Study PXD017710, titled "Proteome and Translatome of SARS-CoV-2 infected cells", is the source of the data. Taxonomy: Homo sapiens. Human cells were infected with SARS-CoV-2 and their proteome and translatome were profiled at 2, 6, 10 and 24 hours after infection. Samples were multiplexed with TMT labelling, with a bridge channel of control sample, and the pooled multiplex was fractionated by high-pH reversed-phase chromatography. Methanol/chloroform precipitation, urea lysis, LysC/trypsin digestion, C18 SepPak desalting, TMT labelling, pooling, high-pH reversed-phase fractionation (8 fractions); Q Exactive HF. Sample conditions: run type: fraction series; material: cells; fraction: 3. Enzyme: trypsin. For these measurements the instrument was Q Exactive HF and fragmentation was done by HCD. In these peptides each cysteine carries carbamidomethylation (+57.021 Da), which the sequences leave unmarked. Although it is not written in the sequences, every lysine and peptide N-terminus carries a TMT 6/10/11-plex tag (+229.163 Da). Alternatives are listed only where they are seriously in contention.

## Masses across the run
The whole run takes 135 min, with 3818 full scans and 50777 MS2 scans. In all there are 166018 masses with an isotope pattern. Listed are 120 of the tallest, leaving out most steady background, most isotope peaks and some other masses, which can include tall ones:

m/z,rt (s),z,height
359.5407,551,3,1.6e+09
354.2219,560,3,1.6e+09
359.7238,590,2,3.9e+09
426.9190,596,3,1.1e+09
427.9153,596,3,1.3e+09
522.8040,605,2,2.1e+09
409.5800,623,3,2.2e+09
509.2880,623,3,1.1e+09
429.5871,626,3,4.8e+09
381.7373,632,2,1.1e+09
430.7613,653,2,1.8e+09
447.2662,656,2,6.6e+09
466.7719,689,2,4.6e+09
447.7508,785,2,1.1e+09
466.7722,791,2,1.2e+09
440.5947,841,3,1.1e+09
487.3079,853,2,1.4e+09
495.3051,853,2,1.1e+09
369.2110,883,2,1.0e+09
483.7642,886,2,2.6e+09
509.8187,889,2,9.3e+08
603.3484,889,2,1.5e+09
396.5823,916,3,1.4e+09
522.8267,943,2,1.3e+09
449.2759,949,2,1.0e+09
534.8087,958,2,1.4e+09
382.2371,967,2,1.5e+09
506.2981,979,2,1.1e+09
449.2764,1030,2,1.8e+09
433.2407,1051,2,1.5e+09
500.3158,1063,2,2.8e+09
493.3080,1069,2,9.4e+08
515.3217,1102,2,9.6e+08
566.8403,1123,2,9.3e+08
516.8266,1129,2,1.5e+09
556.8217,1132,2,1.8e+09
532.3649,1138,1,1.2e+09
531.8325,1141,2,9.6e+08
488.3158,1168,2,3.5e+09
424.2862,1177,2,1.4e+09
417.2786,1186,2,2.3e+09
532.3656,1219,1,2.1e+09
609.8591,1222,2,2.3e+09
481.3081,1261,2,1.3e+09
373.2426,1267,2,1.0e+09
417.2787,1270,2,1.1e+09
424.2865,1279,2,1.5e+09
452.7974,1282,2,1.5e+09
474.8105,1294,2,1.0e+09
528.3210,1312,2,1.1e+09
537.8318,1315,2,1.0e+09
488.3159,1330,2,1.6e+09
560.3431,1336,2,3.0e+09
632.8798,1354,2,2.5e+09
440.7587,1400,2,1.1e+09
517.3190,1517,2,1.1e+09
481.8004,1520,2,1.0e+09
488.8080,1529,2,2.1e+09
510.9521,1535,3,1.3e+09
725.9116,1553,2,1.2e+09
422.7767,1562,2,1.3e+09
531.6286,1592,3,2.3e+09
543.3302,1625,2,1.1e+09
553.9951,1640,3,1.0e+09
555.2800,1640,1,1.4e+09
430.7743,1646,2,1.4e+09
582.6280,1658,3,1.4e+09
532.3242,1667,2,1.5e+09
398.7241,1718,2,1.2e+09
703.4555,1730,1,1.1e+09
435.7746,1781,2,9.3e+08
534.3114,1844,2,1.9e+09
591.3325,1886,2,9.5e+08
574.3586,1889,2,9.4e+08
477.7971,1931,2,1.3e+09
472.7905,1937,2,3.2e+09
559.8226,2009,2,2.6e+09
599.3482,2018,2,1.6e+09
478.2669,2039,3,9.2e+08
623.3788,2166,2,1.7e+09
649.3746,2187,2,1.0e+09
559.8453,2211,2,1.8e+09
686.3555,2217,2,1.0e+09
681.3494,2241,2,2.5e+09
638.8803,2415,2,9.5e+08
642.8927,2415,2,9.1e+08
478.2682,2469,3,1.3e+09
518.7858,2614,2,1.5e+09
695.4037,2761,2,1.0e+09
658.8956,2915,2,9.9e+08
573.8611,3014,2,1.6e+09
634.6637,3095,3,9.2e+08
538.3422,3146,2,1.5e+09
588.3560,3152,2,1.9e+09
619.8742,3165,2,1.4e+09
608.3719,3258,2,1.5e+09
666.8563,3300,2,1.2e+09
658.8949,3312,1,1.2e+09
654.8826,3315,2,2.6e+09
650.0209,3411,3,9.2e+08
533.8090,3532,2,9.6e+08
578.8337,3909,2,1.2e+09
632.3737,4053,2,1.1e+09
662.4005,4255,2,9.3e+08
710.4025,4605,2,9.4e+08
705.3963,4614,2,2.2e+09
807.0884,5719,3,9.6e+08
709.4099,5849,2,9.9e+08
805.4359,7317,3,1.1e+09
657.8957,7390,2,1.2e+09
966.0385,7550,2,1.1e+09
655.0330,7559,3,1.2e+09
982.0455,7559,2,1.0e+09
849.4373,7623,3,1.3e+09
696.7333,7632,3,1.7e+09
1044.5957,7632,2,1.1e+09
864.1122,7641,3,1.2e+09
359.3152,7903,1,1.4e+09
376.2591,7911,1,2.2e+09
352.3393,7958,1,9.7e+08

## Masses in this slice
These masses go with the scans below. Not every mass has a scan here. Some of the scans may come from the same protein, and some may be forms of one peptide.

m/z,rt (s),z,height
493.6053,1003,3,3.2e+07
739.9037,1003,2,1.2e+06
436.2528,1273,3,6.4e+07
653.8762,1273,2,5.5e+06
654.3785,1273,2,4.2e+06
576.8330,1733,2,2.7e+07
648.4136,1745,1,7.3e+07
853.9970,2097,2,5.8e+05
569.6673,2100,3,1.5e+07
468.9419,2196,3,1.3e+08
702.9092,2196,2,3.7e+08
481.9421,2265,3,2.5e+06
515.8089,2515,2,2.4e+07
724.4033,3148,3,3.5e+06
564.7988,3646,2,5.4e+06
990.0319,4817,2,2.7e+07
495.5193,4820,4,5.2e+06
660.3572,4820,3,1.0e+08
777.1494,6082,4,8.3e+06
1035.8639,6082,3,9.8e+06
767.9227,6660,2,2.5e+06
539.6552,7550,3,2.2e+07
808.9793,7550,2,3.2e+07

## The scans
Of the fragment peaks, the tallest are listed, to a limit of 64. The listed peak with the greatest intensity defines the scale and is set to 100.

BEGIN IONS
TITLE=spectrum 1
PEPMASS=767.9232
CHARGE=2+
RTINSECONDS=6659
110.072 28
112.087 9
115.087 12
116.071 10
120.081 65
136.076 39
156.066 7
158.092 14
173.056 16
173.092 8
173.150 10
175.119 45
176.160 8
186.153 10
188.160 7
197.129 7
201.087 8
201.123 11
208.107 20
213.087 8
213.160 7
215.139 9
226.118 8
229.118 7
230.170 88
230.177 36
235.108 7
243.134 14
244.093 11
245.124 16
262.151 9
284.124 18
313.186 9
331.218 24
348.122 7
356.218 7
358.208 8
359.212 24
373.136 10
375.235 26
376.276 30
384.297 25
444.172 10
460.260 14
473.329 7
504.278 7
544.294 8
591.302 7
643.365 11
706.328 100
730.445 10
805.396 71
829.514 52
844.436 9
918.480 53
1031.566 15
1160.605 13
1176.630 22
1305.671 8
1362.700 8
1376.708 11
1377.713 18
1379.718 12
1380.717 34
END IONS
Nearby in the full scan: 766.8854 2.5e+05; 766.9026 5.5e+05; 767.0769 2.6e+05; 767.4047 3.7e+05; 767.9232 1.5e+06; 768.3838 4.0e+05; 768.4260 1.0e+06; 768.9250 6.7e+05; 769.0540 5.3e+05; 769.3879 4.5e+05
Proposed peptides:
1. ETMDVLLEISR (0.99)
From: Mitotic-spindle organizing protein 1 (MZT1, Q08AG7)
Ions assigned: 175.119 y1, 262.151 y2, 375.235 y3, 504.278 y4, 730.445 y6, 829.514 y7, 1176.630 y10, 359.212 b1, 460.260 b2, 591.302 b3, 706.328 b4, 805.396 b5, 918.480 b6, 1031.566 b7, 1160.605 b8, 158.092 y1-NH3, 245.124 y2-NH3, 358.208 y3-NH3, 331.218 a1, 201.123 internal IS, 213.160 internal VL, 215.139 internal LE-CO, 243.134 internal LE, 348.122 internal TMD, 356.218 internal LLE, 112.087 Imm-R-NH3, 230.170 cleaved tag

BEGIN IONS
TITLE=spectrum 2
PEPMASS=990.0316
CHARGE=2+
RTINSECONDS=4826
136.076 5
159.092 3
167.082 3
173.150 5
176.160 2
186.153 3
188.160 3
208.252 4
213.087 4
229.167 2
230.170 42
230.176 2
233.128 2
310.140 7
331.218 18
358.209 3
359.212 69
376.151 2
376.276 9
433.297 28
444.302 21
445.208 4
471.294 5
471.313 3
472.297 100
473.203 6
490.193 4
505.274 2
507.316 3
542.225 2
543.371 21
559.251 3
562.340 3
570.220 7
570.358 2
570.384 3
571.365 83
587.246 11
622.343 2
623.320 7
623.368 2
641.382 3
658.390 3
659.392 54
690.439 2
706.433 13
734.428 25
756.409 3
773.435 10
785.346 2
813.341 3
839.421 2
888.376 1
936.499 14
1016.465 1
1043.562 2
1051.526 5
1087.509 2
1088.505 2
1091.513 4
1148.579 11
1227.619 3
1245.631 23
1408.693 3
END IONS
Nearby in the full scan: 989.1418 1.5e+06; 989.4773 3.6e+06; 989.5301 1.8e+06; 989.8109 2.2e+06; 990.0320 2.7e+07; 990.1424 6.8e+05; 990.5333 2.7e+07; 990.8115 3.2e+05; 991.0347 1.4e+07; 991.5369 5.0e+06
Proposed peptides:
1. ELVYPPDYNPEGK (0.99)
From: X-ray repair cross-complementing protein 6 (XRCC6, P12956)
Ions assigned: 376.276 y1, 433.297 y2, 562.340 y3, 659.392 y4, 773.435 y5, 936.499 y6, 1051.526 y7, 1148.579 y8, 1245.631 y9, 623.320 y9(2+), 1408.693 y10, 359.212 b1, 472.297 b2, 571.365 b3, 734.428 b4, 1043.562 b7, 641.382 y4-H2O, 756.409 y5-NH3, 1227.619 y9-H2O, 331.218 a1, 444.302 a2, 543.371 a3, 706.433 a4, 213.087 internal PD, 310.140 internal PPD, 376.151 internal PDY, 473.203 internal YPPD, 490.193 internal PDYN, 587.246 internal PPDYN, 136.076 Imm-Y, 230.170 cleaved tag

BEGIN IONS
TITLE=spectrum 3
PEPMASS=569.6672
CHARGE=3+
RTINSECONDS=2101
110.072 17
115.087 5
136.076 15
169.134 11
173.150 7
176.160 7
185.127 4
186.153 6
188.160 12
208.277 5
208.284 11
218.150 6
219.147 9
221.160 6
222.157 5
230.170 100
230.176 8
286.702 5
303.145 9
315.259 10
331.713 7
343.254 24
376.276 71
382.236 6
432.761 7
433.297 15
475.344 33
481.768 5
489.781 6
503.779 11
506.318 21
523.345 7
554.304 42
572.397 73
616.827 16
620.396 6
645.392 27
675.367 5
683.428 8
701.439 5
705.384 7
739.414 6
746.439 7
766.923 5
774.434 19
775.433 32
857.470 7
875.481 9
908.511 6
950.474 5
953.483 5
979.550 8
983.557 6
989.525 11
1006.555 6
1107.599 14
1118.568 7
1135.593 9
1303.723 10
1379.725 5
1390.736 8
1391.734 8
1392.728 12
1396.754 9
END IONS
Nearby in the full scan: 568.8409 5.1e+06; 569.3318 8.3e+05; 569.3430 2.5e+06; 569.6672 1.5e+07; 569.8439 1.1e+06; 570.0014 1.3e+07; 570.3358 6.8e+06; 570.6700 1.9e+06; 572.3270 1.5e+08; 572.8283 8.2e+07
Proposed peptides:
1. LYRETNEPVK (0.99)
From: X-ray repair cross-complementing protein 6 (XRCC6, P12956)
Ions assigned: 376.276 y1, 475.344 y2, 572.397 y3, 286.702 y3(2+), 701.439 y4, 343.254 b1, 506.318 b2, 331.713 b3(2+), 1006.555 b6, 503.779 b6(2+), 1135.593 b7, 616.827 b8(2+), 683.428 y4-H2O, 645.392 b3-NH3, 774.434 b4-NH3, 875.481 b5-NH3, 989.525 b6-NH3, 1118.568 b7-NH3, 315.259 a1, 1107.599 a7, 136.076 Imm-Y, 230.170 cleaved tag

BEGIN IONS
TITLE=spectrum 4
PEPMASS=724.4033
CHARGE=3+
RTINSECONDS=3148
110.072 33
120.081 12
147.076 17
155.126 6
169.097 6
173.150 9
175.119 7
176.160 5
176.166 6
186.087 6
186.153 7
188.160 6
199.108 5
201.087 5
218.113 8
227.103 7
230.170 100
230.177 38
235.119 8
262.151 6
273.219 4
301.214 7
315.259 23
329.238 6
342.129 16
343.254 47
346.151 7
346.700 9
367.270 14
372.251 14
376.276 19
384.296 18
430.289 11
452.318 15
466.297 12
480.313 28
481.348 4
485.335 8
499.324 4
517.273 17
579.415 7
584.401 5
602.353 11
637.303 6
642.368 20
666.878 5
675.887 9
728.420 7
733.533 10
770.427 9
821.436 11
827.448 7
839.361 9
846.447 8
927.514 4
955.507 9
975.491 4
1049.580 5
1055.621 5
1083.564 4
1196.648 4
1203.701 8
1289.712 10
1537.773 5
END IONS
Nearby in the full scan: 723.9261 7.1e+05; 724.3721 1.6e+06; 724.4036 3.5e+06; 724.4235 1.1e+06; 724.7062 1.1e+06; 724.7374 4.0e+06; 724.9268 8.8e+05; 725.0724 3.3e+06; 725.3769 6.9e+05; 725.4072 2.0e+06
Proposed peptides:
1. LHPEDFPEEDKK (0.99)
From: NADH dehydrogenase [ubiquinone] 1 subunit C2 (NDUFC2, O95298)
Ions assigned: 376.276 y1, 733.533 y2, 367.270 y2(2+), 1203.701 y6, 602.353 y6(2+), 675.887 y7(2+), 846.447 y10(2+), 343.254 b1, 480.313 b2, 821.436 b5, 666.878 y7-H2O(2+), 315.259 a1, 452.318 a2, 342.129 internal PED, 110.072 Imm-H, 120.081 Imm-F, 230.170 cleaved tag

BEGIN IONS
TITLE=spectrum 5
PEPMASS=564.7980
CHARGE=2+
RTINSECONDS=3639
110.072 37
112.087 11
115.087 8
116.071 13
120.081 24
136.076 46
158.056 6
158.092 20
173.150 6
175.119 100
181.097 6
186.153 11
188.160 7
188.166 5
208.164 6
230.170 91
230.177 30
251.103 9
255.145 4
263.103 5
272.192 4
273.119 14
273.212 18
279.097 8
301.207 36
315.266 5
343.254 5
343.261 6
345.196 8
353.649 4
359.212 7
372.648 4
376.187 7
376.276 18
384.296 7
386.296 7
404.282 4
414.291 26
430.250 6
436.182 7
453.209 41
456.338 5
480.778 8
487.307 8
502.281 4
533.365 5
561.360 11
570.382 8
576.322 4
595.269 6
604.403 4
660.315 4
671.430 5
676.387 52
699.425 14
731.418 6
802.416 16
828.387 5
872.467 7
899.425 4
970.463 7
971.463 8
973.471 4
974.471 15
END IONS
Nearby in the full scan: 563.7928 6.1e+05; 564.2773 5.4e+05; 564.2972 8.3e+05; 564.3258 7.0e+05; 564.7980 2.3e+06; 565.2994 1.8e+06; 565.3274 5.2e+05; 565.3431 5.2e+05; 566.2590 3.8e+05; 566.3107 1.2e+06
Proposed peptides:
1. ALFDYDR (0.98)
From: Disks large homolog 3 (DLG3, Q92796)
Ions assigned: 175.119 y1, 453.209 y3, 828.387 y6, 301.207 b1, 414.291 b2, 561.360 b3, 676.387 b4, 158.092 y1-NH3, 273.119 y2-NH3, 436.182 y3-NH3, 273.212 a1, 386.296 a2, 533.365 a3, 251.103 internal DY-CO, 263.103 internal FD, 279.097 internal DY, 376.187 internal LFD, 112.087 Imm-R-NH3, 120.081 Imm-F, 136.076 Imm-Y, 230.170 cleaved tag

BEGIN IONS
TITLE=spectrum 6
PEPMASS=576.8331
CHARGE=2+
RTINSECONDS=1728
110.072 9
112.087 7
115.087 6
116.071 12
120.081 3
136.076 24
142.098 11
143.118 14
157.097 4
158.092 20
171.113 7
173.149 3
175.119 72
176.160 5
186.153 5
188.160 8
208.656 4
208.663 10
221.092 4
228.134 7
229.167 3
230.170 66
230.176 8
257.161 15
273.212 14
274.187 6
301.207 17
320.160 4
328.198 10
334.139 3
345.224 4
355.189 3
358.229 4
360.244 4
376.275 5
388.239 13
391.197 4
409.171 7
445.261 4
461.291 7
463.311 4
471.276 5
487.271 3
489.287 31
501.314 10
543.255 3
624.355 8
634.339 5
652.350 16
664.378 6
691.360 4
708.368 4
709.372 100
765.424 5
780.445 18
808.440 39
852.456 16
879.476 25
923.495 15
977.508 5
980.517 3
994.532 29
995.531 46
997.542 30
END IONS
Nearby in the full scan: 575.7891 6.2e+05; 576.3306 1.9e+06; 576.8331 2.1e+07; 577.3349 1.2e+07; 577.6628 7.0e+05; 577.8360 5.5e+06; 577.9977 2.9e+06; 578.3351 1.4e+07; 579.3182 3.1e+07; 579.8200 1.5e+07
Proposed peptides:
1. ASTYGVAVR (0.99)
From: Cingulin (CGN, Q9P2M7)
Ions assigned: 175.119 y1, 274.187 y2, 345.224 y3, 501.314 y5, 664.378 y6, 765.424 y7, 852.456 y8, 301.207 b1, 388.239 b2, 489.287 b3, 652.350 b4, 709.372 b5, 808.440 b6, 879.476 b7, 158.092 y1-NH3, 257.161 y2-NH3, 328.198 y3-NH3, 471.276 b3-H2O, 634.339 b4-H2O, 691.360 b5-H2O, 273.212 a1, 360.244 a2, 461.291 a3, 624.355 a4, 780.445 a6, 143.118 internal VA-CO, 157.097 internal GV, 171.113 internal VA, 221.092 internal YG, 228.134 internal GVA, 320.160 internal YGV, 391.197 internal YGVA, 409.171 internal STYG, 112.087 Imm-R-NH3, 136.076 Imm-Y, 230.170 cleaved tag

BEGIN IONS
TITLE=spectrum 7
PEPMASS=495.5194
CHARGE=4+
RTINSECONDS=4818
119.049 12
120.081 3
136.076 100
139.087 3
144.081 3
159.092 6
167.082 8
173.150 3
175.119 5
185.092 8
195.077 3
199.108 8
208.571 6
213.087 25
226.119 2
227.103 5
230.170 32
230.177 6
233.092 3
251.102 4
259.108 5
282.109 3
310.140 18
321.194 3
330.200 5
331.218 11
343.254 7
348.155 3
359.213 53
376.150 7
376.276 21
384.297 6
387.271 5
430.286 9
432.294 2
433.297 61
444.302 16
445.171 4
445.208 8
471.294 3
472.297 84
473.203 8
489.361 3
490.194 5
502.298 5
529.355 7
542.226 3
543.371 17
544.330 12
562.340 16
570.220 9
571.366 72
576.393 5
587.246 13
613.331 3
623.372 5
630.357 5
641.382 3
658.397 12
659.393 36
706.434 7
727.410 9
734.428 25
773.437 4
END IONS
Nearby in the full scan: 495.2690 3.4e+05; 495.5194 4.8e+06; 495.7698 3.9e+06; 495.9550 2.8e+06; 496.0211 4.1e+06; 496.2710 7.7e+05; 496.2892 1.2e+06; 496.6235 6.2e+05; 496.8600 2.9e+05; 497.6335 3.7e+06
Same neutral mass as scan 2, at another charge and at about the same time. Recurring here: scan 2's b2, b3, b4, y1, y2, y3, y4 and y5.
Proposed peptides:
1. ELVYPPDYNPEGK (0.99)
From: X-ray repair cross-complementing protein 6 (XRCC6, P12956)
Ions assigned: 376.276 y1, 433.297 y2, 562.340 y3, 659.393 y4, 330.200 y4(2+), 773.437 y5, 359.213 b1, 472.297 b2, 571.366 b3, 734.428 b4, 544.330 y3-H2O, 641.382 y4-H2O, 321.194 y4-H2O(2+), 331.218 a1, 444.302 a2, 543.371 a3, 706.434 a4, 185.092 internal PD-CO, 199.108 internal PE-CO, 213.087 internal PD, 227.103 internal PE, 310.140 internal PPD, 376.150 internal PDY, 473.203 internal YPPD, 490.194 internal PDYN, 587.246 internal PPDYN, 136.076 Imm-Y, 230.170 cleaved tag

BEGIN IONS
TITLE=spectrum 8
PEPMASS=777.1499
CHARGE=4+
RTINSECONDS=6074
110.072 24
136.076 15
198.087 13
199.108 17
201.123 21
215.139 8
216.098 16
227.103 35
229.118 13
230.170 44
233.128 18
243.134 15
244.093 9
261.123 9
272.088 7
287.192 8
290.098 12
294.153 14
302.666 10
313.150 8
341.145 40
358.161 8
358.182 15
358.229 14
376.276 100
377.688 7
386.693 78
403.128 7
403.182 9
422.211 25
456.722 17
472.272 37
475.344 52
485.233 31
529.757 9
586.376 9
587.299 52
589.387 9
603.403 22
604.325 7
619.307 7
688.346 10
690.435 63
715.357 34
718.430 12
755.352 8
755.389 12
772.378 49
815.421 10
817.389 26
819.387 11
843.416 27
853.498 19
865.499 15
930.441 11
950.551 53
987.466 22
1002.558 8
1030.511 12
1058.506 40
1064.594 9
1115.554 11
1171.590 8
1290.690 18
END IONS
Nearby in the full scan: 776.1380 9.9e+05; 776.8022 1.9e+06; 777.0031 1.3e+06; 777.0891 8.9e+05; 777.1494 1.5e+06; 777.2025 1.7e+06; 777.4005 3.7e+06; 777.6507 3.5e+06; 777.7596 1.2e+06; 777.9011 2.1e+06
Proposed peptides:
1. GANDQGASGALSSDLELPENPYSQVK (0.99)
From: Cingulin (CGN, Q9P2M7)
Ions assigned: 376.276 y1, 475.344 y2, 603.403 y3, 690.435 y4, 853.498 y5, 950.551 y6, 1064.594 y7, 1290.690 y9, 287.192 b1, 358.229 b2, 472.272 b3, 587.299 b4, 715.357 b5, 772.378 b6, 843.416 b7, 930.441 b8, 987.466 b9, 1058.506 b10, 1171.590 b11, 586.376 y3-NH3, 755.352 b6-NH3, 815.421 a7, 1030.511 a10, 198.087 internal SQ-H2O, 199.108 internal PE-CO, 201.123 internal LS, 215.139 internal LE-CO, 216.098 internal SQ, 227.103 internal PE, 229.118 internal DL, 233.128 internal PY-CO, 243.134 internal LE, 244.093 internal DQ, 261.123 internal PY, 272.088 internal SSD-H2O, 290.098 internal SSD, 341.145 internal PEN, 358.161 internal DLE, 403.182 internal LSSD, 136.076 Imm-Y, 230.170 cleaved tag

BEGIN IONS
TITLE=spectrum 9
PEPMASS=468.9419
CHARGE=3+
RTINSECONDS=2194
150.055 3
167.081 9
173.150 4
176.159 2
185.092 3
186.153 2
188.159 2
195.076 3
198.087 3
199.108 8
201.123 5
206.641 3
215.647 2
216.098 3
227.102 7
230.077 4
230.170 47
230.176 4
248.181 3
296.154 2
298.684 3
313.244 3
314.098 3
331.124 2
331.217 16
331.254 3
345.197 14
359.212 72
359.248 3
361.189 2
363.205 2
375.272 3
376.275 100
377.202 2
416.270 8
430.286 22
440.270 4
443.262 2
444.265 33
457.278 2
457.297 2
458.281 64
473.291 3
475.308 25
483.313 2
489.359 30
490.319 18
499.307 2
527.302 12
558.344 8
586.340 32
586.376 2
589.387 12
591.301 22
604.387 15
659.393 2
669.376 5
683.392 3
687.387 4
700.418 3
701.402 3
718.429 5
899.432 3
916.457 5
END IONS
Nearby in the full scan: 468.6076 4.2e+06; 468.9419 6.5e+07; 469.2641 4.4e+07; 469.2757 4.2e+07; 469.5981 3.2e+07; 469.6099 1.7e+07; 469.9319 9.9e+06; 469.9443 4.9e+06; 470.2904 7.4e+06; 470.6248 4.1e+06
Proposed peptides:
1. EVQTNDLK (0.99)
From: Small ribosomal subunit protein eS1 (RPS3A, P61247)
Ions assigned: 376.275 y1, 489.359 y2, 604.387 y3, 718.429 y4, 359.212 b1, 458.281 b2, 586.340 b3, 687.387 b4, 916.457 b6, 359.248 y1-NH3, 586.376 y3-H2O, 700.418 y4-H2O, 701.402 y4-NH3, 440.270 b2-H2O, 669.376 b4-H2O, 899.432 b6-NH3, 331.217 a1, 430.286 a2, 558.344 a3, 659.393 a4, 198.087 internal TN-H2O, 216.098 internal TN, 230.077 internal ND, 331.124 internal TND, 230.170 cleaved tag

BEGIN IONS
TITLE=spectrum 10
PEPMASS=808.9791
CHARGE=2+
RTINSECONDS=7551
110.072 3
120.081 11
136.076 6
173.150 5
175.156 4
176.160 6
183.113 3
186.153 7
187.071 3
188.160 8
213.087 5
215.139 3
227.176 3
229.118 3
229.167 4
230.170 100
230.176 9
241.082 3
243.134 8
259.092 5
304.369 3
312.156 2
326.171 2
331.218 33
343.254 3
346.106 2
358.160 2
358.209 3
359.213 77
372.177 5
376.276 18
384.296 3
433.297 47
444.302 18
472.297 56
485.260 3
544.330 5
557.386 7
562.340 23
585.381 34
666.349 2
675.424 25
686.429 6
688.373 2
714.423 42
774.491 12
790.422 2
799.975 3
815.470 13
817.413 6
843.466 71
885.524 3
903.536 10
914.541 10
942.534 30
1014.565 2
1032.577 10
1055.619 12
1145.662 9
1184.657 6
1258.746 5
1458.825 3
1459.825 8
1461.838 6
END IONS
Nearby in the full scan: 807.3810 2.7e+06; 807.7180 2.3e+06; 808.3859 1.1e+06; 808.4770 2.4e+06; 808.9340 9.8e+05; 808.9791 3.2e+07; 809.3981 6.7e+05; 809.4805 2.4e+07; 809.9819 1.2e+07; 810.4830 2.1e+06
Proposed peptides:
1. ELLEEVLEGK (0.99)
From: Cingulin (CGN, Q9P2M7)
Ions assigned: 376.276 y1, 433.297 y2, 562.340 y3, 675.424 y4, 774.491 y5, 903.536 y6, 1032.577 y7, 1145.662 y8, 1258.746 y9, 359.213 b1, 472.297 b2, 585.381 b3, 714.423 b4, 843.466 b5, 942.534 b6, 1055.619 b7, 1184.657 b8, 544.330 y3-H2O, 885.524 y6-H2O, 1014.565 y7-H2O, 331.218 a1, 444.302 a2, 557.386 a3, 686.429 a4, 815.470 a5, 914.541 a6, 799.975 precursor-H2O(2+), 187.071 internal EG, 215.139 internal LE-CO, 227.176 internal LL, 229.118 internal EV, 241.082 internal EE-H2O, 243.134 internal LE, 259.092 internal EE, 358.160 internal EEV, 372.177 internal LEE, 485.260 internal LLEE, 230.170 cleaved tag

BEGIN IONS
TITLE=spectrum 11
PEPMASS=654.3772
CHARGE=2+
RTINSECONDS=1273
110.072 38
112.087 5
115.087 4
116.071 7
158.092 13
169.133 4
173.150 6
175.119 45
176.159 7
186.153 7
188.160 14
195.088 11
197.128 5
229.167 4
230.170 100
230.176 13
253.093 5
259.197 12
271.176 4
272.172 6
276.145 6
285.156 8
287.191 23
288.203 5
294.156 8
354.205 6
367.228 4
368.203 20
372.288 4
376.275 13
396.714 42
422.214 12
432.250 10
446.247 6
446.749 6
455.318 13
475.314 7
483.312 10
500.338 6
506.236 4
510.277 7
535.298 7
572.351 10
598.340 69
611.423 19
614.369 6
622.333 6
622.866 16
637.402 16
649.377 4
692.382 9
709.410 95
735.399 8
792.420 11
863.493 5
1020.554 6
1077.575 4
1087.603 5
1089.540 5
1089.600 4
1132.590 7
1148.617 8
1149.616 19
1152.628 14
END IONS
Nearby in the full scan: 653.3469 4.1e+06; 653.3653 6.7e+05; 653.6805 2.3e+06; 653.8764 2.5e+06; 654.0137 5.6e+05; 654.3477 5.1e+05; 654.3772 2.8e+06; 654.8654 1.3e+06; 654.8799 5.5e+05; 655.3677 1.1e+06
Proposed peptides:
1. GPVDHGVQIR as its M+1 isotope (0.99)
From: Cingulin (CGN, Q9P2M7)
Ions assigned: 175.119 y1, 288.203 y2, 572.351 y5, 709.410 y6, 1020.554 y9, 287.191 b1, 483.312 b3, 598.340 b4, 735.399 b5, 368.203 b5(2+), 792.420 b6, 396.714 b6(2+), 446.247 b7(2+), 510.277 b8(2+), 158.092 y1-NH3, 271.176 y2-NH3, 692.382 y6-NH3, 259.197 a1, 455.318 a3, 169.133 internal PV-CO, 195.088 internal HG, 197.128 internal PV, 253.093 internal DH, 285.156 internal GVQ, 294.156 internal HGV, 422.214 internal HGVQ, 506.236 internal PVDHG, 110.072 Imm-H, 112.087 Imm-R-NH3, 230.170 cleaved tag, 446.749 b7(2+) M+1

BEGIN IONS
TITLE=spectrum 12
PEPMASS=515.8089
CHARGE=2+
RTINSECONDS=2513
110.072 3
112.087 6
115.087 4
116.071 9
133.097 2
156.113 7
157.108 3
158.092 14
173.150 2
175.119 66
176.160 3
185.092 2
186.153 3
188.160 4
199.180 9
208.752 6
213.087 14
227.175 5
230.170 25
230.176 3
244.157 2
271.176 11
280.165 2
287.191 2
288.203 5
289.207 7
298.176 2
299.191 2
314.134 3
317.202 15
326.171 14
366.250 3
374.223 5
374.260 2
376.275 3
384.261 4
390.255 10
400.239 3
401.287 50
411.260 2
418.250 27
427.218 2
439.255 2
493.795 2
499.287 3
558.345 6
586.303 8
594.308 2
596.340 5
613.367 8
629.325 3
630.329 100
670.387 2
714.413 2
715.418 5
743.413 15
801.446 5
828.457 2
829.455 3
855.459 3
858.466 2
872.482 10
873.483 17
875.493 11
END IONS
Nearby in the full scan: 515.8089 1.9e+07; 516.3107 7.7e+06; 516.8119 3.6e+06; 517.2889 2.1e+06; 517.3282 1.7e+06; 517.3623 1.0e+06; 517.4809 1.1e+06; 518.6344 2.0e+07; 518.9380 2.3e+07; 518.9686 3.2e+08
Proposed peptides:
1. STPDLLR (0.99)
From: Cingulin (CGN, Q9P2M7)
Ions assigned: 175.119 y1, 288.203 y2, 401.287 y3, 613.367 y5, 714.413 y6, 317.202 b1, 418.250 b2, 630.329 b4, 743.413 b5, 157.108 y1-H2O, 158.092 y1-NH3, 271.176 y2-NH3, 384.261 y3-NH3, 499.287 y4-NH3, 596.340 y5-NH3, 400.239 b2-H2O, 289.207 a1, 390.255 a2, 715.418 a5, 185.092 internal PD-CO, 199.180 internal LL-CO, 213.087 internal PD, 227.175 internal LL, 314.134 internal TPD, 326.171 internal PDL, 427.218 internal TPDL, 439.255 internal PDLL, 112.087 Imm-R-NH3, 230.170 cleaved tag

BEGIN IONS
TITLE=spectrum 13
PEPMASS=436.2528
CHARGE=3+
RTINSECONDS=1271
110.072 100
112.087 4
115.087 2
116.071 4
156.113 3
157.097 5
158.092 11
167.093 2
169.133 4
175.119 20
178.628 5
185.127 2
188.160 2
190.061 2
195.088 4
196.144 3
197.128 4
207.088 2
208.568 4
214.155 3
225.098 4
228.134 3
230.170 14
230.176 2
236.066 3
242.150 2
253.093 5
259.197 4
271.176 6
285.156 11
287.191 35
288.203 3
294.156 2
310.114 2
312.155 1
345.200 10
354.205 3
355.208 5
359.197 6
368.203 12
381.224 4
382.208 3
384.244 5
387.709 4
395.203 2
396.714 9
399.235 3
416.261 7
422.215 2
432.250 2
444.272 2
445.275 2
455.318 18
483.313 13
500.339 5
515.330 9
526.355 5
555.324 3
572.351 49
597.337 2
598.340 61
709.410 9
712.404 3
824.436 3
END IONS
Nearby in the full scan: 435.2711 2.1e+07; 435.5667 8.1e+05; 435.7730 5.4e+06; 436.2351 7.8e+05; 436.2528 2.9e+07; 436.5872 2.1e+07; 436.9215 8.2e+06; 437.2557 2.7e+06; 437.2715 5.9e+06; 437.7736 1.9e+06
Proposed peptides:
1. GPVDHGVQIR (0.99)
From: Cingulin (CGN, Q9P2M7)
Ions assigned: 175.119 y1, 288.203 y2, 416.261 y3, 515.330 y4, 572.351 y5, 709.410 y6, 355.208 y6(2+), 824.436 y7, 287.191 b1, 384.244 b2, 483.313 b3, 598.340 b4, 368.203 b5(2+), 396.714 b6(2+), 158.092 y1-NH3, 271.176 y2-NH3, 399.235 y3-NH3, 555.324 y5-NH3, 359.197 b5-H2O(2+), 387.709 b6-H2O(2+), 259.197 a1, 455.318 a3, 157.097 internal GV, 167.093 internal HG-CO, 169.133 internal PV-CO, 195.088 internal HG, 197.128 internal PV, 214.155 internal QI-CO, 225.098 internal DH-CO, 228.134 internal VQ, 242.150 internal QI, 253.093 internal DH, 285.156 internal GVQ, 294.156 internal HGV, 310.114 internal DHG, 312.155 internal PVD, 422.215 internal HGVQ, 110.072 Imm-H, 112.087 Imm-R-NH3, 230.170 cleaved tag

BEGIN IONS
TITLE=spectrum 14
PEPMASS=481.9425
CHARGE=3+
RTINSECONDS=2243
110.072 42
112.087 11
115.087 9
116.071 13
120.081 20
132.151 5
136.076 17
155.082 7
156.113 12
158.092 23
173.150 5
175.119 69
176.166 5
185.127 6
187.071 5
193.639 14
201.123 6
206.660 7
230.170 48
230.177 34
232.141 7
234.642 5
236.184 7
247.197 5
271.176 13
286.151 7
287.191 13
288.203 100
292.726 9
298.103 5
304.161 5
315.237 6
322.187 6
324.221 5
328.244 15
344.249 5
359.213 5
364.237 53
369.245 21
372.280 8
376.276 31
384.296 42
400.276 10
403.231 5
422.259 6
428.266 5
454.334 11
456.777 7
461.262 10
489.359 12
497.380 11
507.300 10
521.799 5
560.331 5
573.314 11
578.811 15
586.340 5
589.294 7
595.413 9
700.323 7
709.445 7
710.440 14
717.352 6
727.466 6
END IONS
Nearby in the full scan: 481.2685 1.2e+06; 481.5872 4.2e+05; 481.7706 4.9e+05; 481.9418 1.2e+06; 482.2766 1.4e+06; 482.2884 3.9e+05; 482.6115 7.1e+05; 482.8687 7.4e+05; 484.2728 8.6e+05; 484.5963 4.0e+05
Proposed peptides:
1. RLLDQGEDLR (0.99)
From: Cingulin (CGN, Q9P2M7)
Ions assigned: 175.119 y1, 288.203 y2, 403.231 y3, 589.294 y5, 717.352 y6, 193.639 b1(2+), 727.466 b4, 364.237 b4(2+), 428.266 b5(2+), 456.777 b6(2+), 578.811 b8(2+), 158.092 y1-NH3, 271.176 y2-NH3, 700.323 y6-NH3, 595.413 b3-NH3, 710.440 b4-NH3, 187.071 internal GE, 112.087 Imm-R-NH3, 230.170 cleaved tag

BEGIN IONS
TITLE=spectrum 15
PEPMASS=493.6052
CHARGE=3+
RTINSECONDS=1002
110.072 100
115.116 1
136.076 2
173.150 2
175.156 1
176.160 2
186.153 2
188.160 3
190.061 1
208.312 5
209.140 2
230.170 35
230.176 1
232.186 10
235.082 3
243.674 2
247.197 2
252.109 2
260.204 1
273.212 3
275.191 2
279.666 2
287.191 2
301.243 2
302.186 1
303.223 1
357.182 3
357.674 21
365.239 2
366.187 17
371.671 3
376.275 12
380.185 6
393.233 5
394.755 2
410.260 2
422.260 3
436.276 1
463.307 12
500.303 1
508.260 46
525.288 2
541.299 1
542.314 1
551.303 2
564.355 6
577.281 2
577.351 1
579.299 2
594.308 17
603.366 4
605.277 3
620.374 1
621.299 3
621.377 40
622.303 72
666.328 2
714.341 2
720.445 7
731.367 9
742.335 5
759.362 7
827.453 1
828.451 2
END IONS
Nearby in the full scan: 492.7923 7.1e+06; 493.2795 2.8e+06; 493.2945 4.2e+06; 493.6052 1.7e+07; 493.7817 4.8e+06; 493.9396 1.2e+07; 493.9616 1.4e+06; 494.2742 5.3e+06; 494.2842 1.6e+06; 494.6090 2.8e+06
Proposed peptides:
1. YDNHVGTSK (0.99)
From: Cingulin (CGN, Q9P2M7)
Ions assigned: 376.275 y1, 463.307 y2, 564.355 y3, 621.377 y4, 720.445 y5, 393.233 b1, 508.260 b2, 622.303 b3, 759.362 b4, 380.185 b4(2+), 603.366 y4-H2O, 302.186 y4-H2O(2+), 605.277 b3-NH3, 742.335 b4-NH3, 371.671 b4-NH3(2+), 365.239 a1, 594.308 a3, 731.367 a4, 252.109 internal NH, 110.072 Imm-H, 136.076 Imm-Y, 230.170 cleaved tag

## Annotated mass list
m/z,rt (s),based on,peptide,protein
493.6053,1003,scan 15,YDNHVGTSK,CGN
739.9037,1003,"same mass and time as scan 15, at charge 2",YDNHVGTSK,CGN
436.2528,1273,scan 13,GPVDHGVQIR,CGN
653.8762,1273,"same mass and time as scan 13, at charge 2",GPVDHGVQIR,CGN
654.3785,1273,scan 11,GPVDHGVQIR as its M+1 isotope,CGN
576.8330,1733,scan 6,ASTYGVAVR,CGN
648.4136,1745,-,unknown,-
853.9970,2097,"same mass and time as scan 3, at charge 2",LYRETNEPVK,XRCC6
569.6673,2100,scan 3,LYRETNEPVK,XRCC6
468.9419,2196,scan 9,EVQTNDLK,RPS3A
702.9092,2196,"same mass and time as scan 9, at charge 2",EVQTNDLK,RPS3A
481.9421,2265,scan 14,RLLDQGEDLR,CGN
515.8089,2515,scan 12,STPDLLR,CGN
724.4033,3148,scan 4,LHPEDFPEEDKK,NDUFC2
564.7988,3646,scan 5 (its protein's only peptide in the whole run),ALFDYDR,DLG3 (rests on one peptide)
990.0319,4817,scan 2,ELVYPPDYNPEGK,XRCC6
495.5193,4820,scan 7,ELVYPPDYNPEGK,XRCC6
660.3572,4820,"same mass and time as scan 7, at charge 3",ELVYPPDYNPEGK,XRCC6
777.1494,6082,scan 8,GANDQGASGALSSDLELPENPYSQVK,CGN
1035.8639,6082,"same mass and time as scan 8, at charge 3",GANDQGASGALSSDLELPENPYSQVK,CGN
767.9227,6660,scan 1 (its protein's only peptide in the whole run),ETMDVLLEISR,MZT1 (rests on one peptide)
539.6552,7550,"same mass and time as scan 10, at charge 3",ELLEEVLEGK,CGN
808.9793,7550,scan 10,ELLEEVLEGK,CGN

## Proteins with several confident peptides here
- Scans 2, 3 and 7: 2 peptides of X-ray repair cross-complementing protein 6 (XRCC6, P12956). These scans cover residues 288-297 and 527-539 of its 609 residues.
- Scans 6, 8, 10, 11, 12, 13, 14 and 15: 7 peptides of Cingulin (CGN, Q9P2M7). These scans cover residues 12-21, 48-56, 84-109, 241-249, 294-300, 429-438 and 474-483 of its 1203 residues.